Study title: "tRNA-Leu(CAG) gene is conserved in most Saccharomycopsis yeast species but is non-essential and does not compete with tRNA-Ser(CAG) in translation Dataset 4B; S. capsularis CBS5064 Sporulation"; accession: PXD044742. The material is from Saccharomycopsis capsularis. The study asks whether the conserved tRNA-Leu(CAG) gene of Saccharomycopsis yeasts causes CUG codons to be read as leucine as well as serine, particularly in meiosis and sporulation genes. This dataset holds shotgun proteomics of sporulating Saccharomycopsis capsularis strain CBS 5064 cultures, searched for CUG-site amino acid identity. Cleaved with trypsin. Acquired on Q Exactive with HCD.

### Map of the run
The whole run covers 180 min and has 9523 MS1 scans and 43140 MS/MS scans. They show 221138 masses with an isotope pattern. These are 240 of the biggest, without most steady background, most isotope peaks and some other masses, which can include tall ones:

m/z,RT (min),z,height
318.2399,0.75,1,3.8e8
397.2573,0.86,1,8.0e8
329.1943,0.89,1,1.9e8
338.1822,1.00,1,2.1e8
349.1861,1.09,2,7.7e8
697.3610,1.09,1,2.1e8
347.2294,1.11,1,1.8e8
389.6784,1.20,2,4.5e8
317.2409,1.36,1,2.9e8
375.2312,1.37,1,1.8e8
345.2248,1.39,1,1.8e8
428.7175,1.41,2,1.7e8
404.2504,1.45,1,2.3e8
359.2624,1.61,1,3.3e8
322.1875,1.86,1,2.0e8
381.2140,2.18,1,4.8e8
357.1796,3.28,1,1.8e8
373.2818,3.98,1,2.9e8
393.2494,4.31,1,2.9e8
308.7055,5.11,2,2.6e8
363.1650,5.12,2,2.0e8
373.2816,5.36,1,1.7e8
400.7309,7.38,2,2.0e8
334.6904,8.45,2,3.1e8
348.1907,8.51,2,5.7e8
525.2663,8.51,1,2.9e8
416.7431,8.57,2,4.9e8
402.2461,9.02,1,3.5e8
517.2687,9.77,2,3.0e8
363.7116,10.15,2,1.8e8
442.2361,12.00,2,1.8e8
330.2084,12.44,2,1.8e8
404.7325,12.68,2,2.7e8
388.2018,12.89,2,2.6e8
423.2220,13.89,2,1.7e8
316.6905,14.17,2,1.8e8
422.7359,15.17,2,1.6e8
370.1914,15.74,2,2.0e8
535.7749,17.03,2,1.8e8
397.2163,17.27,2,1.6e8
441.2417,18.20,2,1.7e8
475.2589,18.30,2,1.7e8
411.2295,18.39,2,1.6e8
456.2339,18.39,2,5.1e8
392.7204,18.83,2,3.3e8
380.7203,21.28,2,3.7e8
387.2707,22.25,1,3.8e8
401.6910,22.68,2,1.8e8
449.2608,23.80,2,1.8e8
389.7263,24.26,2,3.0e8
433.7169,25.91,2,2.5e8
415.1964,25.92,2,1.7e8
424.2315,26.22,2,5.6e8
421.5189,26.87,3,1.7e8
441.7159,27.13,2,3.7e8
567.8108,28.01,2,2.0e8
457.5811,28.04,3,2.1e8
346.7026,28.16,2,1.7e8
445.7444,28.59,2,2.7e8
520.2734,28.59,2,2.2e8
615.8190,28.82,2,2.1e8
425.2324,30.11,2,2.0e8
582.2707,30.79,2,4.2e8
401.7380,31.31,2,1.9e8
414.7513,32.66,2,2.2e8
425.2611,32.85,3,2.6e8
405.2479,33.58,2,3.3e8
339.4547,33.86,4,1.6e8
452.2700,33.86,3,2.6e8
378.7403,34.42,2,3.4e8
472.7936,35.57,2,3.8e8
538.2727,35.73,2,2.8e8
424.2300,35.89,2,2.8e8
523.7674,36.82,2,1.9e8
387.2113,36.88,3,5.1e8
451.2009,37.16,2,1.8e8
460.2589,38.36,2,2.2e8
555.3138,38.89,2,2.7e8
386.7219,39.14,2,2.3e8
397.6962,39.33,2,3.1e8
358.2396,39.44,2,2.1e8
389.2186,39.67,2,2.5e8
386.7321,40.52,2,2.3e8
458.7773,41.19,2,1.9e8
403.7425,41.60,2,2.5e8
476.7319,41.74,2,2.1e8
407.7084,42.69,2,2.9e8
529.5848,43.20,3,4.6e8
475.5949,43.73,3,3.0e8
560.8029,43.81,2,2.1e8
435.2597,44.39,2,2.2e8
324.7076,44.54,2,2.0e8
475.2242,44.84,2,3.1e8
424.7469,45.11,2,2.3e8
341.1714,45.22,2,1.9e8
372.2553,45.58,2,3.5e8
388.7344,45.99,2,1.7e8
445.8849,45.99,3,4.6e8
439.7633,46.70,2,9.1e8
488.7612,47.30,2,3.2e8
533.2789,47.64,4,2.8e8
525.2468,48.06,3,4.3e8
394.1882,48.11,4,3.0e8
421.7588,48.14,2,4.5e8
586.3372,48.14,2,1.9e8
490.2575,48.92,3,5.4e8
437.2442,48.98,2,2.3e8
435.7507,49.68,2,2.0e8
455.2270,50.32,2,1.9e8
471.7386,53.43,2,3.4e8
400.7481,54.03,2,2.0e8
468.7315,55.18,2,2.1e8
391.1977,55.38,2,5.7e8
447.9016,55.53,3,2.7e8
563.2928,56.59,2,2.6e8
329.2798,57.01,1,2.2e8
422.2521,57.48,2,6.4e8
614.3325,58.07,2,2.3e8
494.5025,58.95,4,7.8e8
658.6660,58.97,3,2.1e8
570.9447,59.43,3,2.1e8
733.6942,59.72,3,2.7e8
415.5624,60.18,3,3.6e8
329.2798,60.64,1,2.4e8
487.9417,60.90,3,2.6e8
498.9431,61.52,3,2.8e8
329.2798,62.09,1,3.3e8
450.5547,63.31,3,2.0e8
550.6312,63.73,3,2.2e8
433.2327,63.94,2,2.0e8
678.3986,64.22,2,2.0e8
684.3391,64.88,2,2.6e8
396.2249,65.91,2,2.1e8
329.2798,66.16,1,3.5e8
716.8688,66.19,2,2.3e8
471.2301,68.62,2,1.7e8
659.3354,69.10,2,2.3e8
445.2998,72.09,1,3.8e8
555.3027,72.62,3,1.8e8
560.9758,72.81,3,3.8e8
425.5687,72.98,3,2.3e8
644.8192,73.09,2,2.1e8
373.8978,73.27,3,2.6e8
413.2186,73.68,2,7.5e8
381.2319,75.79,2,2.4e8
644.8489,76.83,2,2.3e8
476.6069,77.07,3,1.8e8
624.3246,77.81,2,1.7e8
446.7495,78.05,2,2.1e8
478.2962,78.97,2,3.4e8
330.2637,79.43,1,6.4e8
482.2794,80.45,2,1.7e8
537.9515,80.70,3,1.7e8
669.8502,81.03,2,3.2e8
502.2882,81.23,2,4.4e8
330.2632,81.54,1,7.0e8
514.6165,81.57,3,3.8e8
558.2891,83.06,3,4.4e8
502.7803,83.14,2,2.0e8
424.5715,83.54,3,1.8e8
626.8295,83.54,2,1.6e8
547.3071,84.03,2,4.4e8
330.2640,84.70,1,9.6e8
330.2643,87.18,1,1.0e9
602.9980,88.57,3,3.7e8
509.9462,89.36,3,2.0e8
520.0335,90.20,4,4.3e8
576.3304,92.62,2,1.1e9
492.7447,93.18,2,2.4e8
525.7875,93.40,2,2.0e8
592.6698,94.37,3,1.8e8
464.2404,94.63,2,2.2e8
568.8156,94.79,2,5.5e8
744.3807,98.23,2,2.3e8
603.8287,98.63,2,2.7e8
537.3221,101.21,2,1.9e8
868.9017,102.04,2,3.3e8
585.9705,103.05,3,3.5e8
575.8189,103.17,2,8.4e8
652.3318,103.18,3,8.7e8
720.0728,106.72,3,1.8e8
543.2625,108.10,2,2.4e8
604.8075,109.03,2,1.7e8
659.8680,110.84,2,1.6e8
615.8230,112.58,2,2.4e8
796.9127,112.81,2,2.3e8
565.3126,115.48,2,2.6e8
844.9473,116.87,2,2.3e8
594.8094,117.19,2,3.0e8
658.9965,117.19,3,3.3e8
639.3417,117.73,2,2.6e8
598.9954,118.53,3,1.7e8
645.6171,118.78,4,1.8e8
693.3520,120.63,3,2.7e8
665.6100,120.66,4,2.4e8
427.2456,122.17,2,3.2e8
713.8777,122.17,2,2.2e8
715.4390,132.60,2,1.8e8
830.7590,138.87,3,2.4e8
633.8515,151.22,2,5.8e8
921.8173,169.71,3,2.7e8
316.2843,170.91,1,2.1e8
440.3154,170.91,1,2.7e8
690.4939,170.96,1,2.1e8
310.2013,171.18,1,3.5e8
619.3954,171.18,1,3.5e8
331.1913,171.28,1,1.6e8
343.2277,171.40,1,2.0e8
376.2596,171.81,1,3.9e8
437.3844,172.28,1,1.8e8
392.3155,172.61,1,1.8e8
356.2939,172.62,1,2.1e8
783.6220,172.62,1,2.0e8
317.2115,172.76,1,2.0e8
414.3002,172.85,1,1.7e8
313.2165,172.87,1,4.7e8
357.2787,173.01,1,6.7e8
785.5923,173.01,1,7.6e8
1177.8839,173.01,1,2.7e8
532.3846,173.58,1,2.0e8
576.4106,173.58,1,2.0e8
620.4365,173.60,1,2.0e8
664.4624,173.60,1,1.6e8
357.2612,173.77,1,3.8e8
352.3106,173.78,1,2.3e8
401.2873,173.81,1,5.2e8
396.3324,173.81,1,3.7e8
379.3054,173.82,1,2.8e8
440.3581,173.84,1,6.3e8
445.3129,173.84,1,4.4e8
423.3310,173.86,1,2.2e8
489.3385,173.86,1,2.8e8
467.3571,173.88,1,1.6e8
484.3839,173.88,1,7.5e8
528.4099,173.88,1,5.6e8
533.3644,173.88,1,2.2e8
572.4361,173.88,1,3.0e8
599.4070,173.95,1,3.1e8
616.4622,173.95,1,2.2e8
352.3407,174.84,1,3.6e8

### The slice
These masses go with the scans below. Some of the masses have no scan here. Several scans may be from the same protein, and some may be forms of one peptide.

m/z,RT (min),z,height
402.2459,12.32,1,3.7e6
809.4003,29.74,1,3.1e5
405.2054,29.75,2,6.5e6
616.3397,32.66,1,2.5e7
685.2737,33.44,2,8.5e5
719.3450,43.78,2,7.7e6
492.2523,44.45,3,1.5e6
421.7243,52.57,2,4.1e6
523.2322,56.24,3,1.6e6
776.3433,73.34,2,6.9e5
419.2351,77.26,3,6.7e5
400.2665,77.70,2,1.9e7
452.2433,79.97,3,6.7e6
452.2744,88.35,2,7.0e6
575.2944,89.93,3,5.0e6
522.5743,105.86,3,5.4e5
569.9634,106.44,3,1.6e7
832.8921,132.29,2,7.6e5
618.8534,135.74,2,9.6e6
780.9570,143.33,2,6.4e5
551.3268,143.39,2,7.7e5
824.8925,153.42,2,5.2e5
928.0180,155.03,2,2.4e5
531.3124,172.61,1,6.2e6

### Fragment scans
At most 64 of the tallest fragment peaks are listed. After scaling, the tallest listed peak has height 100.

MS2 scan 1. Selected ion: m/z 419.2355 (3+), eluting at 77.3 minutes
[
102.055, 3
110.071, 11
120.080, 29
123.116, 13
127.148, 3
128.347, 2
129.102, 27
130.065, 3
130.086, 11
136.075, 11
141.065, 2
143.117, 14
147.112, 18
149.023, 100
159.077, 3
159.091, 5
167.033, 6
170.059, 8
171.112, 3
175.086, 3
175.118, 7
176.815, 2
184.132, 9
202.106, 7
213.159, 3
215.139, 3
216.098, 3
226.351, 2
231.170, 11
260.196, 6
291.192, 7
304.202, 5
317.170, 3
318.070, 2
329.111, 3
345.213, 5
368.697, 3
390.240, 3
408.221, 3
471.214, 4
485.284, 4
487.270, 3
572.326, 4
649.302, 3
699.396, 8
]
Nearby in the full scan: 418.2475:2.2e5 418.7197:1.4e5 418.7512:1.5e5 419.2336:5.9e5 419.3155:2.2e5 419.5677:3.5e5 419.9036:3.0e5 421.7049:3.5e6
Proposed sequence: no peptide assigned

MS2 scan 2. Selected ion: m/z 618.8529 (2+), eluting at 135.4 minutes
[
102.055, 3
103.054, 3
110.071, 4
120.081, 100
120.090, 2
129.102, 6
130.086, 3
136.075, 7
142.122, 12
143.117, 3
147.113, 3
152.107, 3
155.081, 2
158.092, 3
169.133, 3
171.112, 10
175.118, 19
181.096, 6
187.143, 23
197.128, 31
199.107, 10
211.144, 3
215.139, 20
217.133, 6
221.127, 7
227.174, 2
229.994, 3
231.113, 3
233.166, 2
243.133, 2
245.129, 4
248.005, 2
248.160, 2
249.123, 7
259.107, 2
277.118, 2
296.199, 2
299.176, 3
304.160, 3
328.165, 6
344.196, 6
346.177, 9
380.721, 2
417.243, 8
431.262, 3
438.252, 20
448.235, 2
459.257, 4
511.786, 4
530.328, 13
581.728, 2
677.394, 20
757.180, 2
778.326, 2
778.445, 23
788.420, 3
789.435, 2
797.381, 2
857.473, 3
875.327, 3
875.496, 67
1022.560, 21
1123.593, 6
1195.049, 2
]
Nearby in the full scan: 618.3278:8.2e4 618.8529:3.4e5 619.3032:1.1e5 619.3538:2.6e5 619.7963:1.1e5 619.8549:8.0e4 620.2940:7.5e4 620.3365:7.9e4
Proposed sequence: ITFPTFILER, 99%
Protein: Oxysterol-binding protein related protein (DASC09_015430, A0AAV5QH88, Saccharomycopsis crataegensis)
Assigned peaks: 102.055 = E immonium, 120.081 = F immonium, 158.092 = y1-NH3+, 171.112 = PT-CO internal, 175.118 = y1+, 181.096 = PT-H2O internal, 187.143 = a2+, 197.128 = b2-H2O+, 199.107 = PT internal, 215.139 = b2+, 217.133 = FP-CO internal, 221.127 = TF-CO internal, 227.174 = IL internal, 231.113 = TF-H2O internal, 243.133 = LE internal, 245.129 = FP internal, 249.123 = TF internal, 304.160 = y2+, 328.165 = TFP-H2O internal, 344.196 = b3-H2O+, 346.177 = TFP internal, 380.721 = y6-H2O++, 417.243 = y3+, 431.262 = a4+, 438.252 = y7++, 459.257 = b4+, 511.786 = y8++, 530.328 = y4+, 677.394 = y5+, 778.445 = y6+, 875.496 = y7+, 1022.560 = y8+

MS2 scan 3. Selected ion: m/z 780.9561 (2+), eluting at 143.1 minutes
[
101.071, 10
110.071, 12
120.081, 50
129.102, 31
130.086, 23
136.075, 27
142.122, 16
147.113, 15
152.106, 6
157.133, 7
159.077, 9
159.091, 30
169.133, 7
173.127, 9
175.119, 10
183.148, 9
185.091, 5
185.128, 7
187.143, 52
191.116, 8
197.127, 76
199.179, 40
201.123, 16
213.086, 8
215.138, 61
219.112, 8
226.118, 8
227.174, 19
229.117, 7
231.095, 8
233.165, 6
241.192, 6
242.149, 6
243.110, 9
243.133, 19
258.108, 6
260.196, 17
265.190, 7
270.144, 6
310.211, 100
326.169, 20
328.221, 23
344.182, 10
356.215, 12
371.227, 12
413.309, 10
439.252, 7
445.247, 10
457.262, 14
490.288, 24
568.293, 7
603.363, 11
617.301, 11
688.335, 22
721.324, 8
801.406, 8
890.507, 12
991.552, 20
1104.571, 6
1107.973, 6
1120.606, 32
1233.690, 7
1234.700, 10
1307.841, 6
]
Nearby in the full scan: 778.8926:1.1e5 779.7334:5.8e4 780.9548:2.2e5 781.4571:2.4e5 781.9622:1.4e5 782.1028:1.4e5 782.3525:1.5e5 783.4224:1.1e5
Proposed sequence: LTLLETSSLISE[+14.0157]LK, 80%
Protein: Mitochondrial nucleoid protein (DASC09_000580, A0AAV5QD75, Saccharomycopsis crataegensis), if the peptide is right
Assigned peaks: 129.102 = y1-H2O+, 130.086 = y1-NH3+, 147.113 = y1+, 173.127 = SL-CO internal, 187.143 = a2+, 197.127 = b2-H2O+, 199.179 = LL-CO internal, 201.123 = SL internal, 213.086 = ET-H2O internal, 215.138 = b2+, 227.174 = LL internal, 231.095 = ET internal, 243.133 = LE internal, 260.196 = y2+, 310.211 = b3-H2O+, 326.169 = LET-H2O internal, 328.221 = b3+, 344.182 = LET internal, 356.215 = LLE internal, 457.262 = TLLE internal, 490.288 = y4+, 603.363 = y5+, 890.507 = y8+, 991.552 = y9+, 1120.606 = y10+, 1233.690 = y11+, 1234.700 = y11+ isotope

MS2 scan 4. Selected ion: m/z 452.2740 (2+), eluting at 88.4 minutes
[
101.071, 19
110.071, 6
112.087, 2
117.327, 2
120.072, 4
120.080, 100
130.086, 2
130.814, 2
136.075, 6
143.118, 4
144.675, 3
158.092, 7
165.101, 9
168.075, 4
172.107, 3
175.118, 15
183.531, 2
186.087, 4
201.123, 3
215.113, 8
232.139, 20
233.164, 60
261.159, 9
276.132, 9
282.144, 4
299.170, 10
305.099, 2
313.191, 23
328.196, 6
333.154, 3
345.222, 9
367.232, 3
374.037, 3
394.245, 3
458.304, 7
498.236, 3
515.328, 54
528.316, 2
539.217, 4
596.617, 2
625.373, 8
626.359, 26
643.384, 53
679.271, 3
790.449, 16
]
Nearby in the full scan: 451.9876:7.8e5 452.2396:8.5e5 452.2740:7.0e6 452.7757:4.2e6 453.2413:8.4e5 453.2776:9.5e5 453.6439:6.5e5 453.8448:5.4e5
Proposed sequence: LFQGLIGR, 99%
Protein: ADP-ribosylation factor (DASC09_007570, A0AAV5QFB2, Saccharomycopsis crataegensis)
Assigned peaks: 101.071 = Q immonium, 112.087 = R-NH3 immonium, 120.080 = F immonium, 158.092 = y1-NH3+, 175.118 = y1+, 186.087 = QG internal, 215.113 = y2-NH3+, 232.139 = y2+, 233.164 = a2+, 261.159 = b2+, 276.132 = FQ internal, 299.170 = QGL internal, 328.196 = y3-NH3+, 333.154 = FQG internal, 345.222 = y3+, 458.304 = y4+, 515.328 = y5+, 626.359 = y6-NH3+, 643.384 = y6+, 790.449 = y7+

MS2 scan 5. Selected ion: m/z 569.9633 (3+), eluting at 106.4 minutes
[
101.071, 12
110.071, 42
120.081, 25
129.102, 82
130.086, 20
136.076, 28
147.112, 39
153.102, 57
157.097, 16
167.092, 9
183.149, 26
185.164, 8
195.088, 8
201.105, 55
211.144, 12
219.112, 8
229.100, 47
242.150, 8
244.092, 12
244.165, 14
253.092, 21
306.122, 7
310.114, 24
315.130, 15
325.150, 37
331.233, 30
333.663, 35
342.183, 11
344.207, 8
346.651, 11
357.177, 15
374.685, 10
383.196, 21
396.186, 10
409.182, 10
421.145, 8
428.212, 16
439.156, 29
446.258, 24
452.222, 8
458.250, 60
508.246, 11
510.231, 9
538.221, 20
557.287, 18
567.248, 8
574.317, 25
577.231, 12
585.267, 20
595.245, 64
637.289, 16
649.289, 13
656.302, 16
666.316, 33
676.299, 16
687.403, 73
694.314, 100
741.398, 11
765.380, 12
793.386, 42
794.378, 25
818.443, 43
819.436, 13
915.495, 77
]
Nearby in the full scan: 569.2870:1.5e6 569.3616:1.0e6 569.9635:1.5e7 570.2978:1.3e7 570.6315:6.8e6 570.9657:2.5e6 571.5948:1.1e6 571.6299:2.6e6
Proposed sequence: GVEGHDVVPMLQKALD, 99%
Protein: Phosphotransferase (DASC09_051840, A0AAV5QTM5, Saccharomycopsis crataegensis)
Assigned peaks: 101.071 = Q immonium, 110.071 = H immonium, 129.102 = a2+, 157.097 = b2+, 167.092 = GH-CO internal, 195.088 = GH internal, 201.105 = PM-CO internal, 229.100 = PM internal, 242.150 = LQ internal, 253.092 = HD internal, 310.114 = GHD internal, 325.150 = b4-H2O+, 342.183 = PML internal, 344.207 = y6++, 409.182 = GHDV internal, 439.156 = EGHD internal, 446.258 = y4+, 458.250 = y8++, 557.287 = y5-NH3+, 567.248 = a6+, 574.317 = y5+, 577.231 = b6-H2O+, 595.245 = b6+, 666.316 = a7+, 676.299 = b7-H2O+, 687.403 = y6+, 694.314 = b7+, 793.386 = b8+, 818.443 = y7+, 915.495 = y8+

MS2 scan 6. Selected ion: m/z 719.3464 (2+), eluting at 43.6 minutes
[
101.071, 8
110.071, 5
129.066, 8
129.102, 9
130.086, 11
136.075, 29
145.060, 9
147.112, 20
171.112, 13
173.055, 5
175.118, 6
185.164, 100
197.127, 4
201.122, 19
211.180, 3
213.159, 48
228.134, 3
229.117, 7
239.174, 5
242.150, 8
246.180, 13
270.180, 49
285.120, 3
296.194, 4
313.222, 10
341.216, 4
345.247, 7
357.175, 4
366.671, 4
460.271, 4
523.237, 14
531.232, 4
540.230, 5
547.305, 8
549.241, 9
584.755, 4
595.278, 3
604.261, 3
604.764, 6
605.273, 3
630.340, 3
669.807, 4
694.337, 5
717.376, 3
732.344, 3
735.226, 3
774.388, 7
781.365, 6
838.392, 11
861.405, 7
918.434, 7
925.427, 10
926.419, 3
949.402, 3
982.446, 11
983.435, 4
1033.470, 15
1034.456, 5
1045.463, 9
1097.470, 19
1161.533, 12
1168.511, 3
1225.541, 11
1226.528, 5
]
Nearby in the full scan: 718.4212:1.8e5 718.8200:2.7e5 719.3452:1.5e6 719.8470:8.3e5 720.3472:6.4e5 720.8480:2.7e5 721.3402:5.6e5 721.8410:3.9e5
Proposed sequence: VLGAN[+0.9840]GSGSM[+15.9949]SDVVK, 98%
Protein: a variant or close relative of Proteinase B (DASC09_062300, A0AAV5QW03, Saccharomycopsis crataegensis)
Assigned peaks: 101.071 = GA-CO internal, 129.066 = GA internal, 129.102 = y1-H2O+, 130.086 = y1-NH3+, 145.060 = GS internal, 147.112 = y1+, 171.112 = LG internal, 173.055 = N[+0.9840]G internal, 185.164 = a2+, 213.159 = b2+, 242.150 = LGA internal, 246.180 = y2+, 270.180 = b3+, 313.222 = a4+, 341.216 = b4+, 345.247 = y3+, 357.175 = LGAN[+0.9840] internal, 460.271 = y4+, 540.230 = y11-H2O++, 547.305 = y5+, 549.241 = y11++, 584.755 = y12++, 604.261 = y13-H2O++, 604.764 = y13-NH3++, 630.340 = y6-CH4SO+, 669.807 = y14++, 694.337 = y6+, 717.376 = y7-CH4SO+, 781.365 = y7+, 838.392 = y8+, 925.427 = y9+, 982.446 = y10+, 1033.470 = y11-CH4SO+, 1097.470 = y11+, 1161.533 = y13-CH4SO+, 1168.511 = y12+, 1225.541 = y13+

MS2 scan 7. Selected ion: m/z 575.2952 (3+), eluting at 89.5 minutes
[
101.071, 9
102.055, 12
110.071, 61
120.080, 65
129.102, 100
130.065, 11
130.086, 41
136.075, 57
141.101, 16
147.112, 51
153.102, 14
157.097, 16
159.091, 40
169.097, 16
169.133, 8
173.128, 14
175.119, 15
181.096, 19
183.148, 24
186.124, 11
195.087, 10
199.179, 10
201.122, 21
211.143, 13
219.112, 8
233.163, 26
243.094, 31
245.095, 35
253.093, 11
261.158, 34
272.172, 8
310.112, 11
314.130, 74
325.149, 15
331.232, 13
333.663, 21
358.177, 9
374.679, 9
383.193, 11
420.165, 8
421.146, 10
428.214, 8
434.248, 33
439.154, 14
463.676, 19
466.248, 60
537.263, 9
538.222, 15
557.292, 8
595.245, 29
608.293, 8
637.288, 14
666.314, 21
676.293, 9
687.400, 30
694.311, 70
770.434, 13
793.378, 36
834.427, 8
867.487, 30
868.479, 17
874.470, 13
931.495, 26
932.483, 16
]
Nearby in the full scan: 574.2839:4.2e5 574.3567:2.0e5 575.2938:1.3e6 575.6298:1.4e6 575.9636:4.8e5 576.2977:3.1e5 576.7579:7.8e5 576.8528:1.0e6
Against scan 5, this peptide measures about 16.00 Da heavier. Recurring here: that scan's b2+, b6+, b7+, b8+ and y6+. Moved by the same mass, divided by the ion's charge: that scan's y7+ to 834.427, y8+ to 931.495, y8++ to 466.248.
Proposed sequence: GVEGHDVVPM[+15.9949]LQKALD, 85%
Protein: Phosphotransferase (DASC09_051840, A0AAV5QTM5, Saccharomycopsis crataegensis)
Assigned peaks: 101.071 = Q immonium, 102.055 = E immonium, 110.071 = H immonium, 129.102 = a2+, 157.097 = b2+, 310.112 = GHD internal, 325.149 = b4-H2O+, 358.177 = PM[+15.9949]L internal, 434.248 = y8-CH4SO++, 439.154 = EGHD internal, 466.248 = y8++, 557.292 = y5-NH3+, 595.245 = b6+, 666.314 = a7+, 687.400 = y6+, 694.311 = b7+, 770.434 = y7-CH4SO+, 793.378 = b8+, 834.427 = y7+, 867.487 = y8-CH4SO+, 931.495 = y8+

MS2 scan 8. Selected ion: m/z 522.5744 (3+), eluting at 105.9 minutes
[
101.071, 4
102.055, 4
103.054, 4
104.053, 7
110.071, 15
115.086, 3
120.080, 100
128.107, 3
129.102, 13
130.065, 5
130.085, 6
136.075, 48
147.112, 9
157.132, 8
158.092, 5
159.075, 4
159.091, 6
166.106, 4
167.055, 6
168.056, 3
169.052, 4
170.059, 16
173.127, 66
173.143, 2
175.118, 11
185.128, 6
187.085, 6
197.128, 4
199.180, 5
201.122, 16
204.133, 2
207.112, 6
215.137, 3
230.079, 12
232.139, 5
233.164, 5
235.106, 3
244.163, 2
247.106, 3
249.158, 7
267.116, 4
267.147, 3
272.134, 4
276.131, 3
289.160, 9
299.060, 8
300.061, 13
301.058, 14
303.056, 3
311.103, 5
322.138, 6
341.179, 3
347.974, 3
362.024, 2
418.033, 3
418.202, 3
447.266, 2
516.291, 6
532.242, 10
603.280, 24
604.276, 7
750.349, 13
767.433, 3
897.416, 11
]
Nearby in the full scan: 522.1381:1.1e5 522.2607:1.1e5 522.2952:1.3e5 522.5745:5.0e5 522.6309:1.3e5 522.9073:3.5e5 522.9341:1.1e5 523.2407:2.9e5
Proposed sequence: SLSAYM[+15.9949]FFANENR, 99%
Protein: High-mobility group nucleosome-binding protein (DASC09_008580, A0AAV5QFM2, Saccharomycopsis crataegensis)
Assigned peaks: 102.055 = E immonium, 104.053 = M immonium, 120.080 = F immonium, 136.075 = Y immonium, 158.092 = y1-NH3+, 159.075 = SA internal, 173.127 = a2+, 175.118 = y1+, 201.122 = b2+, 207.112 = AY-CO internal, 235.106 = AY internal, 272.134 = y2-NH3+, 289.160 = y2+, 311.103 = YM[+15.9949] internal, 322.138 = SAY internal, 341.179 = b4-H2O+, 418.202 = y3+, 532.242 = y4+, 603.280 = y5+, 750.349 = y6+, 897.416 = y7+

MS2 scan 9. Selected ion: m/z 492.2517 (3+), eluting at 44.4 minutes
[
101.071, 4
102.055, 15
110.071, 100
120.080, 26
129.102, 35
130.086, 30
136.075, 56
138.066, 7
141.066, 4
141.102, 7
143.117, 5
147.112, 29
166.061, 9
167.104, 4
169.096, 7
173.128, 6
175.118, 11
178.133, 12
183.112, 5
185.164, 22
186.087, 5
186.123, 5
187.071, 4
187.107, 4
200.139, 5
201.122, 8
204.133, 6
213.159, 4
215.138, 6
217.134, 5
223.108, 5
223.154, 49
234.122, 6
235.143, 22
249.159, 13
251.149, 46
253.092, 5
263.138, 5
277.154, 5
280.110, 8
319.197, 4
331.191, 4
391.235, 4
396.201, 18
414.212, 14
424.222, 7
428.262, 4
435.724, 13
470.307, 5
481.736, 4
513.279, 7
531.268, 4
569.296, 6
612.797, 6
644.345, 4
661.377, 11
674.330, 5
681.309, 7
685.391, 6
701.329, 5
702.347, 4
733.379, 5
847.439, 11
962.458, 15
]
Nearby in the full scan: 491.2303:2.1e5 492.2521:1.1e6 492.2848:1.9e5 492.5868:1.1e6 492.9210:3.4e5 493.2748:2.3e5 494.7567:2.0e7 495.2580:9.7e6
Proposed sequence: HLYVDGENRPFK, 99%
Protein: Zinc-coordinating transcription factor (DASC09_061180, A0AAV5QVD7, Saccharomycopsis crataegensis)
Assigned peaks: 102.055 = E immonium, 110.071 = H immonium, 120.080 = F immonium, 129.102 = y1-H2O+, 130.086 = y1-NH3+, 136.075 = Y immonium, 147.112 = y1+, 187.071 = GE internal, 223.154 = a2+, 235.143 = YV-CO internal, 251.149 = b2+, 263.138 = YV internal, 277.154 = y2-NH3+, 331.191 = y5++, 391.235 = y3+, 396.201 = b3-H2O+, 414.212 = b3+, 424.222 = y7++, 481.736 = y8++, 513.279 = b4+, 531.268 = y9++, 612.797 = y10++, 644.345 = y5-NH3+, 661.377 = y5+, 847.439 = y7+, 962.458 = y8+

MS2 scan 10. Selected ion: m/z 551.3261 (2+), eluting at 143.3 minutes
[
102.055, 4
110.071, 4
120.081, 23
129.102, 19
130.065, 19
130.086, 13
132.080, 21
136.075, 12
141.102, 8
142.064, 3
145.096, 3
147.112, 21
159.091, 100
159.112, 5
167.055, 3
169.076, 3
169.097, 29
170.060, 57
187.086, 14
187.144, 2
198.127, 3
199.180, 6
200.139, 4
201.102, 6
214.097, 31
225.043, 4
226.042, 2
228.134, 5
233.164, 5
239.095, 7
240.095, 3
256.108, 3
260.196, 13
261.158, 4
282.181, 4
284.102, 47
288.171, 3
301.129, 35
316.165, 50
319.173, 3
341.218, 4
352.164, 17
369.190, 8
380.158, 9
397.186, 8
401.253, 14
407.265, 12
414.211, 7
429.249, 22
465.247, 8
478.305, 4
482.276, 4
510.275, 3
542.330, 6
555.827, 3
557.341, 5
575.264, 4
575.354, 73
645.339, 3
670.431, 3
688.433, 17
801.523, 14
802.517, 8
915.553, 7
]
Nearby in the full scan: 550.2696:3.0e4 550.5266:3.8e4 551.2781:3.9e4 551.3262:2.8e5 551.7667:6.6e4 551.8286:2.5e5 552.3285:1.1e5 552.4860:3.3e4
Proposed sequence: WNLLPAFLK, 99%
Protein: DNA-directed RNA polymerase subunit beta (DASC09_016880, A0AAV5QJP5, Saccharomycopsis crataegensis)
Assigned peaks: 120.081 = F immonium, 129.102 = y1-H2O+, 130.086 = y1-NH3+, 141.102 = PA-CO internal, 147.112 = y1+, 159.091 = W immonium, 169.097 = PA internal, 200.139 = NL-CO internal, 228.134 = NL internal, 233.164 = FL-CO internal, 260.196 = y2+, 261.158 = FL internal, 282.181 = LPA internal, 284.102 = b2-NH3+, 301.129 = b2+, 316.165 = PAF internal, 341.218 = NLL internal, 397.186 = b3-NH3+, 407.265 = y3+, 414.211 = b3+, 429.249 = LPAF internal, 478.305 = y4+, 510.275 = b4-NH3+, 575.354 = y5+, 688.433 = y6+, 801.523 = y7+

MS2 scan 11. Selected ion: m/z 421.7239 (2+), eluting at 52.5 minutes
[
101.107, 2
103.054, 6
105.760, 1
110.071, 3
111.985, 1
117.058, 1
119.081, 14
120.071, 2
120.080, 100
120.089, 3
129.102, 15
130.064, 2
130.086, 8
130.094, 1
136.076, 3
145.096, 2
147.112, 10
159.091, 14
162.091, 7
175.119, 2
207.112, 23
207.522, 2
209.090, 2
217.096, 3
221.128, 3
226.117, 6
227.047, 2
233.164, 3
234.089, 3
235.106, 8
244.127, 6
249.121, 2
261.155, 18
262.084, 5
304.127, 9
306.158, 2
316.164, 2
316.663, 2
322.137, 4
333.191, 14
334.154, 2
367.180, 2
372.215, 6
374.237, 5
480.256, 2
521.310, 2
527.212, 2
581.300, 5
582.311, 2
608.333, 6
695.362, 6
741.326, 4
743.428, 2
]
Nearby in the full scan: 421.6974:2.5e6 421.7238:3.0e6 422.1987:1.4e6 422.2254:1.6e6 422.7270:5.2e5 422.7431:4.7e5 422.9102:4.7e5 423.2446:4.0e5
Proposed sequence: FSSLFNK, 75%
Protein: Abscisic acid G-protein coupled receptor-like domain-containing protein (DASC09_011620, A0AAV5QGC8, Saccharomycopsis crataegensis), if the peptide is right
Assigned peaks: 101.107 = K immonium, 120.080 = F immonium, 129.102 = y1-H2O+, 130.086 = y1-NH3+, 147.112 = y1+, 207.112 = a2+, 217.096 = b2-H2O+, 235.106 = b2+, 244.127 = y2-NH3+, 261.155 = y2+, 304.127 = b3-H2O+, 322.137 = b3+, 521.310 = y4+, 608.333 = y5+, 695.362 = y6+

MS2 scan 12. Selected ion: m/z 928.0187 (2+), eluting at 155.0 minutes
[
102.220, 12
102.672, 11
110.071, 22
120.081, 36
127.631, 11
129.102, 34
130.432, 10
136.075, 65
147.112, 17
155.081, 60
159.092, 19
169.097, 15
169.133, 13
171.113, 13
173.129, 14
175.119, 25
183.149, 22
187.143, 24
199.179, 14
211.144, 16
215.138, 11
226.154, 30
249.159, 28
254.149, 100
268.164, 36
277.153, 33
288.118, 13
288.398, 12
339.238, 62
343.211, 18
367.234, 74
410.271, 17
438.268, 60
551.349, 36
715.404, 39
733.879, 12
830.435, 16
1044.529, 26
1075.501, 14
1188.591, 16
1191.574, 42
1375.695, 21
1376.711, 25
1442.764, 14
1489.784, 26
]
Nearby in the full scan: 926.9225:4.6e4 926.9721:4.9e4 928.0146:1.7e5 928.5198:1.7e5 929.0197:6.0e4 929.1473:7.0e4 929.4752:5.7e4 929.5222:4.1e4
Proposed sequence: IPGVIALFDVDGTLTPAR, 99%
Protein: Phosphomannomutase (DASC09_009370, A0AAV5QFT5, Saccharomycopsis crataegensis)
Assigned peaks: 120.081 = F immonium, 175.119 = y1+, 183.149 = a2+, 211.144 = b2+, 254.149 = PGV internal, 268.164 = b3+, 339.238 = a4+, 343.211 = y3+, 367.234 = b4+, 438.268 = PGVIA internal, 551.349 = b6+, 715.404 = y7+, 830.435 = y8+, 1044.529 = y10+, 1375.695 = y13+

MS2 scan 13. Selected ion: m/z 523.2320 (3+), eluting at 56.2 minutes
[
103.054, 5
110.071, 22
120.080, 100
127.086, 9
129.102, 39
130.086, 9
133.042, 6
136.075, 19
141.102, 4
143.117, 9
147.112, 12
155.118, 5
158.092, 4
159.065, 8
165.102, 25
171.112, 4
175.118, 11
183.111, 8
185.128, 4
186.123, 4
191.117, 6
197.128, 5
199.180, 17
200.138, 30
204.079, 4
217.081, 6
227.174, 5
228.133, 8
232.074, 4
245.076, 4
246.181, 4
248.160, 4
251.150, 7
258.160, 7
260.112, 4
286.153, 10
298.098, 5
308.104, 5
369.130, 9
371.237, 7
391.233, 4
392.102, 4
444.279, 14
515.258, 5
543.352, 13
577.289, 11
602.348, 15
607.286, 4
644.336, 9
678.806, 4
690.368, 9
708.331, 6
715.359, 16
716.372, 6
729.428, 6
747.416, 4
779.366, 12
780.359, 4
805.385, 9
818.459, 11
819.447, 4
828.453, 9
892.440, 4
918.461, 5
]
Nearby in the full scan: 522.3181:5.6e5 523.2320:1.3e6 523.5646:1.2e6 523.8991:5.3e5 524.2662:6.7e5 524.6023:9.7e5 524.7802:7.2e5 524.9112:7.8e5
Proposed sequence: FC[+57.0215]AC[+57.0215]HLATGDM[+15.9949]LR, 99%
Protein: Adenylate kinase (ADK1, A0AAV5QXF8, Saccharomycopsis crataegensis)
Assigned peaks: 110.071 = H immonium, 120.080 = F immonium, 133.042 = C(cam) immonium, 158.092 = y1-NH3+, 175.118 = y1+, 308.104 = b2+, 369.130 = AC[+57.0215]H internal, 371.237 = y3-CH4SO+, 392.102 = C[+57.0215]AC[+57.0215] internal, 515.258 = y9++, 607.286 = y5+, 644.336 = y6-CH4SO+, 708.331 = y6+, 779.366 = y7+, 828.453 = y8-CH4SO+

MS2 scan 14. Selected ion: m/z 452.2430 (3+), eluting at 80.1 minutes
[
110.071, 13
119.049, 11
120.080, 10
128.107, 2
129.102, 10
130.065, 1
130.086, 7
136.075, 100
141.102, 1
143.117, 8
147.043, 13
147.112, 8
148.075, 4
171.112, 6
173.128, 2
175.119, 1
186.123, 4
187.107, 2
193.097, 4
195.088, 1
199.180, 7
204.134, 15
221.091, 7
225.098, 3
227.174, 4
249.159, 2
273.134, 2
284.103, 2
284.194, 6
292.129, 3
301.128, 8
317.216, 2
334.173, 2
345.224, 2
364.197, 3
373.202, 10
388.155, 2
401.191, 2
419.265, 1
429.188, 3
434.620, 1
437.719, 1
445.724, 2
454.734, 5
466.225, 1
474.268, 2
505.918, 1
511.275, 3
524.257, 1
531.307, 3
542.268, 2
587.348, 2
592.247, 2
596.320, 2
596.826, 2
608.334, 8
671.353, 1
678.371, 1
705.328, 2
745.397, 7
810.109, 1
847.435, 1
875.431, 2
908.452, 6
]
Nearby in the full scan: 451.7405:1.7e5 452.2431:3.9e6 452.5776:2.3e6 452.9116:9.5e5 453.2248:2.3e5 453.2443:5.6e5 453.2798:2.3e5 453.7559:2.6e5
Proposed sequence: YGLIYHSGFIGK, 99%
Protein: Nucleolar protein 56 (DASC09_020880, A0AAV5QJ14, Saccharomycopsis crataegensis)
Assigned peaks: 110.071 = H immonium, 120.080 = F immonium, 129.102 = y1-H2O+, 130.086 = y1-NH3+, 136.075 = Y immonium, 143.117 = GL-CO internal, 147.112 = y1+, 171.112 = GL internal, 186.123 = y2-H2O+, 187.107 = y2-NH3+, 193.097 = a2+, 199.180 = LI-CO internal, 204.134 = y2+, 221.091 = b2+, 225.098 = HS internal, 227.174 = LI internal, 273.134 = YH-CO internal, 284.194 = GLI internal, 292.129 = SGF internal, 301.128 = YH internal, 317.216 = y3+, 334.173 = b3+, 364.197 = y7-H2O++, 373.202 = y7++, 429.188 = HSGF internal, 445.724 = y8-H2O++, 454.734 = y8++, 511.275 = y9++, 596.320 = y11++, 596.826 = y11++ isotope, 608.334 = y6+, 745.397 = y7+, 908.452 = y8+

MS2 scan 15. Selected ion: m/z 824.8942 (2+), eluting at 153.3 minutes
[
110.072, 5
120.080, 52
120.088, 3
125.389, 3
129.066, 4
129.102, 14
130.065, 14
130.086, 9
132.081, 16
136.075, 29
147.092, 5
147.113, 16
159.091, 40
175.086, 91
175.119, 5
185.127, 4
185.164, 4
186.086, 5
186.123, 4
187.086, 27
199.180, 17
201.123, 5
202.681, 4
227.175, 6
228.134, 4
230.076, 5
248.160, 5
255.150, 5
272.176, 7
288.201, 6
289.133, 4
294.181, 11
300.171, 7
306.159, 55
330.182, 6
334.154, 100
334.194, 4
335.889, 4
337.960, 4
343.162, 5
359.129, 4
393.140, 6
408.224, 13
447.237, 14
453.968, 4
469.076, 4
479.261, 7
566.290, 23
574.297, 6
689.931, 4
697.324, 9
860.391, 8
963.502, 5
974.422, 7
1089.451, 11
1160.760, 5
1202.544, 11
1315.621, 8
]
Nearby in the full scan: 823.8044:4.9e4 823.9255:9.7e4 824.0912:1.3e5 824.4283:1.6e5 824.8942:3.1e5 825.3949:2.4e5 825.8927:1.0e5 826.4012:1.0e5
Proposed sequence: FWLIDNYMSANFK, 99%
Protein: Kre5 protein (DASC09_029260, A0AAV5QLT8, Saccharomycopsis crataegensis)
Assigned peaks: 120.080 = F immonium, 129.102 = y1-H2O+, 130.086 = y1-NH3+, 136.075 = Y immonium, 147.113 = y1+, 159.091 = W immonium, 186.086 = AN internal, 199.180 = LI-CO internal, 227.175 = LI internal, 230.076 = DN internal, 272.176 = WL-CO internal, 294.181 = y2+, 300.171 = WL internal, 306.159 = a2+, 334.154 = b2+, 343.162 = IDN internal, 393.140 = DNY internal, 408.224 = y3+, 447.237 = b3+, 479.261 = y4+, 566.290 = y5+, 697.324 = y6+, 860.391 = y7+, 974.422 = y8+, 1089.451 = y9+, 1202.544 = y10+, 1315.621 = y11+

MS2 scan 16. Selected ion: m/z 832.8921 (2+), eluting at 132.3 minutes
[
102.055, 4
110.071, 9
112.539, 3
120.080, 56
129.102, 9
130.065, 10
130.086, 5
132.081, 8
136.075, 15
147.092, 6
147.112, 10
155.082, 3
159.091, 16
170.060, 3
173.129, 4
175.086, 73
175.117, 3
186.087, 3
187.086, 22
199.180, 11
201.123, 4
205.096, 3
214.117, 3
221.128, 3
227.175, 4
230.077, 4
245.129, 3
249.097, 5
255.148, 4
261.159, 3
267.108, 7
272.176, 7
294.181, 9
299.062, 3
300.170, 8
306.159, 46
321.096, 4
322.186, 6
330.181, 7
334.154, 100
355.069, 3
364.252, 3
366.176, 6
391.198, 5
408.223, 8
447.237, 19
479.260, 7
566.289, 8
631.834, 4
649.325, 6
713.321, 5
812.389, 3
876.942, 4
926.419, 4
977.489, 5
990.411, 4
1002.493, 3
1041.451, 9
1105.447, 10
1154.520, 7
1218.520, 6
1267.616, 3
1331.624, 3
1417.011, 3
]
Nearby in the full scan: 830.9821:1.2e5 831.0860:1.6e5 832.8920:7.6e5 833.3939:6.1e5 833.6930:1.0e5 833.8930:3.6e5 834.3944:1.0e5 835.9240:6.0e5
Compared with scan 15, this peptide measures about 16.00 Da heavier. Recurring here: scan 15's b2+, b3+, y1+, y2+, y3+, y4+ and y5+. Moved by the same mass: scan 15's y6+ to 713.321, y9+ to 1105.447, y11+ to 1331.624.
Proposed sequence: FWLIDNYM[+15.9949]SANFK, 99%
Protein: Kre5 protein (DASC09_029260, A0AAV5QLT8, Saccharomycopsis crataegensis)
Assigned peaks: 120.080 = F immonium, 129.102 = y1-H2O+, 130.086 = y1-NH3+, 136.075 = Y immonium, 147.112 = y1+, 159.091 = W immonium, 186.087 = AN internal, 199.180 = LI-CO internal, 227.175 = LI internal, 230.077 = DN internal, 272.176 = WL-CO internal, 294.181 = y2+, 300.170 = WL internal, 306.159 = a2+, 334.154 = b2+, 391.198 = y3-NH3+, 408.223 = y3+, 447.237 = b3+, 479.260 = y4+, 566.289 = y5+, 649.325 = y6-CH4SO+, 713.321 = y6+, 812.389 = y7-CH4SO+, 1105.447 = y9+, 1331.624 = y11+

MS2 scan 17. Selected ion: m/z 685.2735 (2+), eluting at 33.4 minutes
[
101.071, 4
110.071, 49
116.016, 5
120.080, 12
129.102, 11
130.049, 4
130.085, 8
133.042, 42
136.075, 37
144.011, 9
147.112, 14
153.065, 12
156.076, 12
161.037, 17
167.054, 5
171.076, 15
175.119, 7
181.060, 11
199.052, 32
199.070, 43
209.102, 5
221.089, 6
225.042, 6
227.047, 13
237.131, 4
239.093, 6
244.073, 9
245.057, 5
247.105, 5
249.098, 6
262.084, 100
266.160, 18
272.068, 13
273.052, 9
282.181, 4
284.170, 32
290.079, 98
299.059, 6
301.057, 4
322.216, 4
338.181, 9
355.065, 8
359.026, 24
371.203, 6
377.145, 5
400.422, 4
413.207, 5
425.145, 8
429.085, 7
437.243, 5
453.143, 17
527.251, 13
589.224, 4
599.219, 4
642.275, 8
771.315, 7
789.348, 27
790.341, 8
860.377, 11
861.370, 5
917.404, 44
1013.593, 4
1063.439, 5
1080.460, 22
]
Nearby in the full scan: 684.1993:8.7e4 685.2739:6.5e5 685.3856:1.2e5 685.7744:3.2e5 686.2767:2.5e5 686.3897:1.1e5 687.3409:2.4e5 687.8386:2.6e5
Proposed sequence: C[+57.0215]EYGAFDNEHK, 99%
Protein: Phosphotransferase (DASC09_051840, A0AAV5QTM5, Saccharomycopsis crataegensis)
Assigned peaks: 110.071 = H immonium, 120.080 = F immonium, 129.102 = y1-H2O+, 130.085 = y1-NH3+, 133.042 = a1+, 136.075 = Y immonium, 147.112 = y1+, 221.089 = YG internal, 262.084 = a2+, 266.160 = y2-H2O+, 272.068 = b2-H2O+, 284.170 = y2+, 290.079 = b2+, 377.145 = FDN internal, 413.207 = y3+, 425.145 = a3+, 453.143 = b3+, 527.251 = y4+, 642.275 = y5+, 789.348 = y6+, 860.377 = y7+, 917.404 = y8+, 1063.439 = y9-NH3+, 1080.460 = y9+

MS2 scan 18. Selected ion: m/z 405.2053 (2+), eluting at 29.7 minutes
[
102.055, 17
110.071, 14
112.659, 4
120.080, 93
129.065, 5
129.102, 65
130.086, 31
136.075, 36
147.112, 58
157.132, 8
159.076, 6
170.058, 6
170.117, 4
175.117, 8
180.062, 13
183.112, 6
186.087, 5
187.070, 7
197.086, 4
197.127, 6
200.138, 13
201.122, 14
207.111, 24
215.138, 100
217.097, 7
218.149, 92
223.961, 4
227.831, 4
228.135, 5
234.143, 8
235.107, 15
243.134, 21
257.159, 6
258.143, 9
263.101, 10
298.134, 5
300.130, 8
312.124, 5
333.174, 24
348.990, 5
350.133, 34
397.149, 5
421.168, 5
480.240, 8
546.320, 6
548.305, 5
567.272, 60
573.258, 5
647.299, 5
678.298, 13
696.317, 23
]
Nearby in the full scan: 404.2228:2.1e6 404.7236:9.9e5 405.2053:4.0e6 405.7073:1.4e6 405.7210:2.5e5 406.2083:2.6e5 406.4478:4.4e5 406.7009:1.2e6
Proposed sequence: LESFDAK, 99%
Protein: Mitochondrial nucleoid protein (DASC09_000580, A0AAV5QD75, Saccharomycopsis crataegensis)
Assigned peaks: 102.055 = E immonium, 120.080 = F immonium, 129.102 = y1-H2O+, 130.086 = y1-NH3+, 147.112 = y1+, 159.076 = DA-CO internal, 187.070 = DA internal, 200.138 = y2-H2O+, 201.122 = y2-NH3+, 207.111 = SF-CO internal, 215.138 = a2+, 217.097 = SF-H2O internal, 218.149 = y2+, 235.107 = SF internal, 243.134 = b2+, 263.101 = FD internal, 333.174 = y3+, 350.133 = SFD internal, 421.168 = SFDA internal, 480.240 = y4+, 567.272 = y5+, 678.298 = y6-H2O+, 696.317 = y6+

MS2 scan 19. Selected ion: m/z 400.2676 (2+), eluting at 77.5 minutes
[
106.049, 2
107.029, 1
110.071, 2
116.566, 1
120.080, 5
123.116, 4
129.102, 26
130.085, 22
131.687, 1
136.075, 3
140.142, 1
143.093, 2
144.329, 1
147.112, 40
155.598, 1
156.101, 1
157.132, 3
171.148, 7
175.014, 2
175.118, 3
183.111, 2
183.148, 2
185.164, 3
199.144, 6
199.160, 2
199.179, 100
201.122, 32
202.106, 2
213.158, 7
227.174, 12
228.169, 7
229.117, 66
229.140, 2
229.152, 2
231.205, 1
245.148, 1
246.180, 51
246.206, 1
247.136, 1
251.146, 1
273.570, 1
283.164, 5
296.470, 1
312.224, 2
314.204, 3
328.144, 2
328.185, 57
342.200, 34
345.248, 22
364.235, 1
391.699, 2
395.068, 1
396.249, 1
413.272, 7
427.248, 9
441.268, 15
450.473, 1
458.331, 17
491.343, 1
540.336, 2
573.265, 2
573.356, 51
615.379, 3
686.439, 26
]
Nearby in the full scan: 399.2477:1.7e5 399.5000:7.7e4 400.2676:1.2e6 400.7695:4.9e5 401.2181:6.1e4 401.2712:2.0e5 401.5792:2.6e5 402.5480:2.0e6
Proposed sequence: ILDIVVK, 75% / LLDIVVK, 15%
The I/L forms fit the peaks equally well.
Assigned peaks under the best match: 129.102 = y1-H2O+, 130.085 = y1-NH3+, 147.112 = y1+, 171.148 = VV-CO internal, 185.164 = IV-CO internal, 199.144 = VV internal, 199.179 = a2+, 201.122 = LD-CO internal, 213.158 = IV internal, 227.174 = b2+, 228.169 = y2-H2O+, 229.117 = LD internal, 229.152 = y2-NH3+, 246.180 = y2+, 312.224 = IVV internal, 314.204 = a3+, 328.185 = DIV internal, 342.200 = b3+, 345.248 = y3+, 441.268 = LDIV internal, 458.331 = y4+, 573.356 = y5+, 686.439 = y6+

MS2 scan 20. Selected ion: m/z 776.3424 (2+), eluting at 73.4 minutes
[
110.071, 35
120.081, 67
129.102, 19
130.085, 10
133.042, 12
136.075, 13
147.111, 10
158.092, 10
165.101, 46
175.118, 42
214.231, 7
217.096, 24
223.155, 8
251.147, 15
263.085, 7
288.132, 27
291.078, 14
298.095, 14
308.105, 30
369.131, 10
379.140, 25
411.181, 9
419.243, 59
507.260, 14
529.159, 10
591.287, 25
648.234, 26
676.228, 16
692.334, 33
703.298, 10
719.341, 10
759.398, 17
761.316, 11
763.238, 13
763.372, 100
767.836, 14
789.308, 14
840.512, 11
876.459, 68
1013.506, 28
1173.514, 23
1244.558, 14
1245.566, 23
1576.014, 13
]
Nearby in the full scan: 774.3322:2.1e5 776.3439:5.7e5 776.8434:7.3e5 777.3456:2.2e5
Compared with scan 13, the neutral mass is about 16.00 Da lighter. Recurring here: that scan's b2+ and y1+. Shifted by that mass, divided by the ion's charge: that scan's y5+ to 591.287, y6+ to 692.334, y7+ to 763.372, y9++ to 507.260.
Proposed sequence: FC[+57.0215]AC[+57.0215]HLATGDMLR, 99%
Protein: Adenylate kinase (ADK1, A0AAV5QXF8, Saccharomycopsis crataegensis)
Assigned peaks: 110.071 = H immonium, 120.081 = F immonium, 133.042 = C(cam) immonium, 158.092 = y1-NH3+, 175.118 = y1+, 223.155 = HL-CO internal, 251.147 = HL internal, 298.095 = C[+57.0215]H internal, 308.105 = b2+, 369.131 = AC[+57.0215]H internal, 379.140 = b3+, 411.181 = C[+57.0215]HL internal, 419.243 = y3+, 507.260 = y9++, 529.159 = C[+57.0215]AC[+57.0215]H internal, 591.287 = y5+, 648.234 = a5+, 676.228 = b5+, 692.334 = y6+, 761.316 = a6+, 763.372 = y7+, 767.836 = prec-NH3++, 789.308 = b6+, 876.459 = y8+, 1013.506 = y9+, 1244.558 = y11+

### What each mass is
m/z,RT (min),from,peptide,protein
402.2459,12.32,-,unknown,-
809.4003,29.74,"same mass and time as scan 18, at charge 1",LESFDAK,Mitochondrial nucleoid protein (A0AAV5QD75)
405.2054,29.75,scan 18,LESFDAK,Mitochondrial nucleoid protein (A0AAV5QD75)
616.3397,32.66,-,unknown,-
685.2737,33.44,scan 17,C[+57.0215]EYGAFDNEHK,Phosphotransferase (A0AAV5QTM5)
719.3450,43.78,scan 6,VLGAN[+0.9840]GSGSM[+15.9949]SDVVK,a variant or close relative of Proteinase B (A0AAV5QW03)
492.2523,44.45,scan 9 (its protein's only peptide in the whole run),HLYVDGENRPFK,Zinc-coordinating transcription factor (A0AAV5QVD7) (rests on one peptide)
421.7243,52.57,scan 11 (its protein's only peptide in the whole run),FSSLFNK (uncertain),"Abscisic acid G-protein coupled receptor-like domain-containing protein (A0AAV5QGC8), if the peptide is right (rests on one peptide)"
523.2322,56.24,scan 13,FC[+57.0215]AC[+57.0215]HLATGDM[+15.9949]LR,ADK1
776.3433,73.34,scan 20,FC[+57.0215]AC[+57.0215]HLATGDMLR,ADK1
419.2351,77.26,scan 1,unknown,-
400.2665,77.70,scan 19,ILDIVVK (I or L uncertain),-
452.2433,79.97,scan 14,YGLIYHSGFIGK,Nucleolar protein 56 (A0AAV5QJ14)
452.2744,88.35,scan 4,LFQGLIGR,ADP-ribosylation factor (A0AAV5QFB2)
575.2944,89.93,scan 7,GVEGHDVVPM[+15.9949]LQKALD,Phosphotransferase (A0AAV5QTM5)
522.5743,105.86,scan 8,SLSAYM[+15.9949]FFANENR,High-mobility group nucleosome-binding protein (A0AAV5QFM2)
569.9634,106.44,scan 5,GVEGHDVVPMLQKALD,Phosphotransferase (A0AAV5QTM5)
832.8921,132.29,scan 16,FWLIDNYM[+15.9949]SANFK,Kre5 protein (A0AAV5QLT8)
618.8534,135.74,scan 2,ITFPTFILER,Oxysterol-binding protein related protein (A0AAV5QH88)
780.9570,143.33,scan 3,LTLLETSSLISE[+14.0157]LK (uncertain),"Mitochondrial nucleoid protein (A0AAV5QD75), if the peptide is right"
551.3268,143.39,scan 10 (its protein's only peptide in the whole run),WNLLPAFLK,DNA-directed RNA polymerase subunit beta (A0AAV5QJP5) (rests on one peptide)
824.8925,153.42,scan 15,FWLIDNYMSANFK,Kre5 protein (A0AAV5QLT8)
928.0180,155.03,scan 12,IPGVIALFDVDGTLTPAR,Phosphomannomutase (A0AAV5QFT5)
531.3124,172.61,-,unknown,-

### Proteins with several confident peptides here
- Scans 5, 7 and 17: 2 peptides of Phosphotransferase (DASC09_051840, A0AAV5QTM5, Saccharomycopsis crataegensis). These scans cover residues 181-196 and 267-277 of its 483 residues.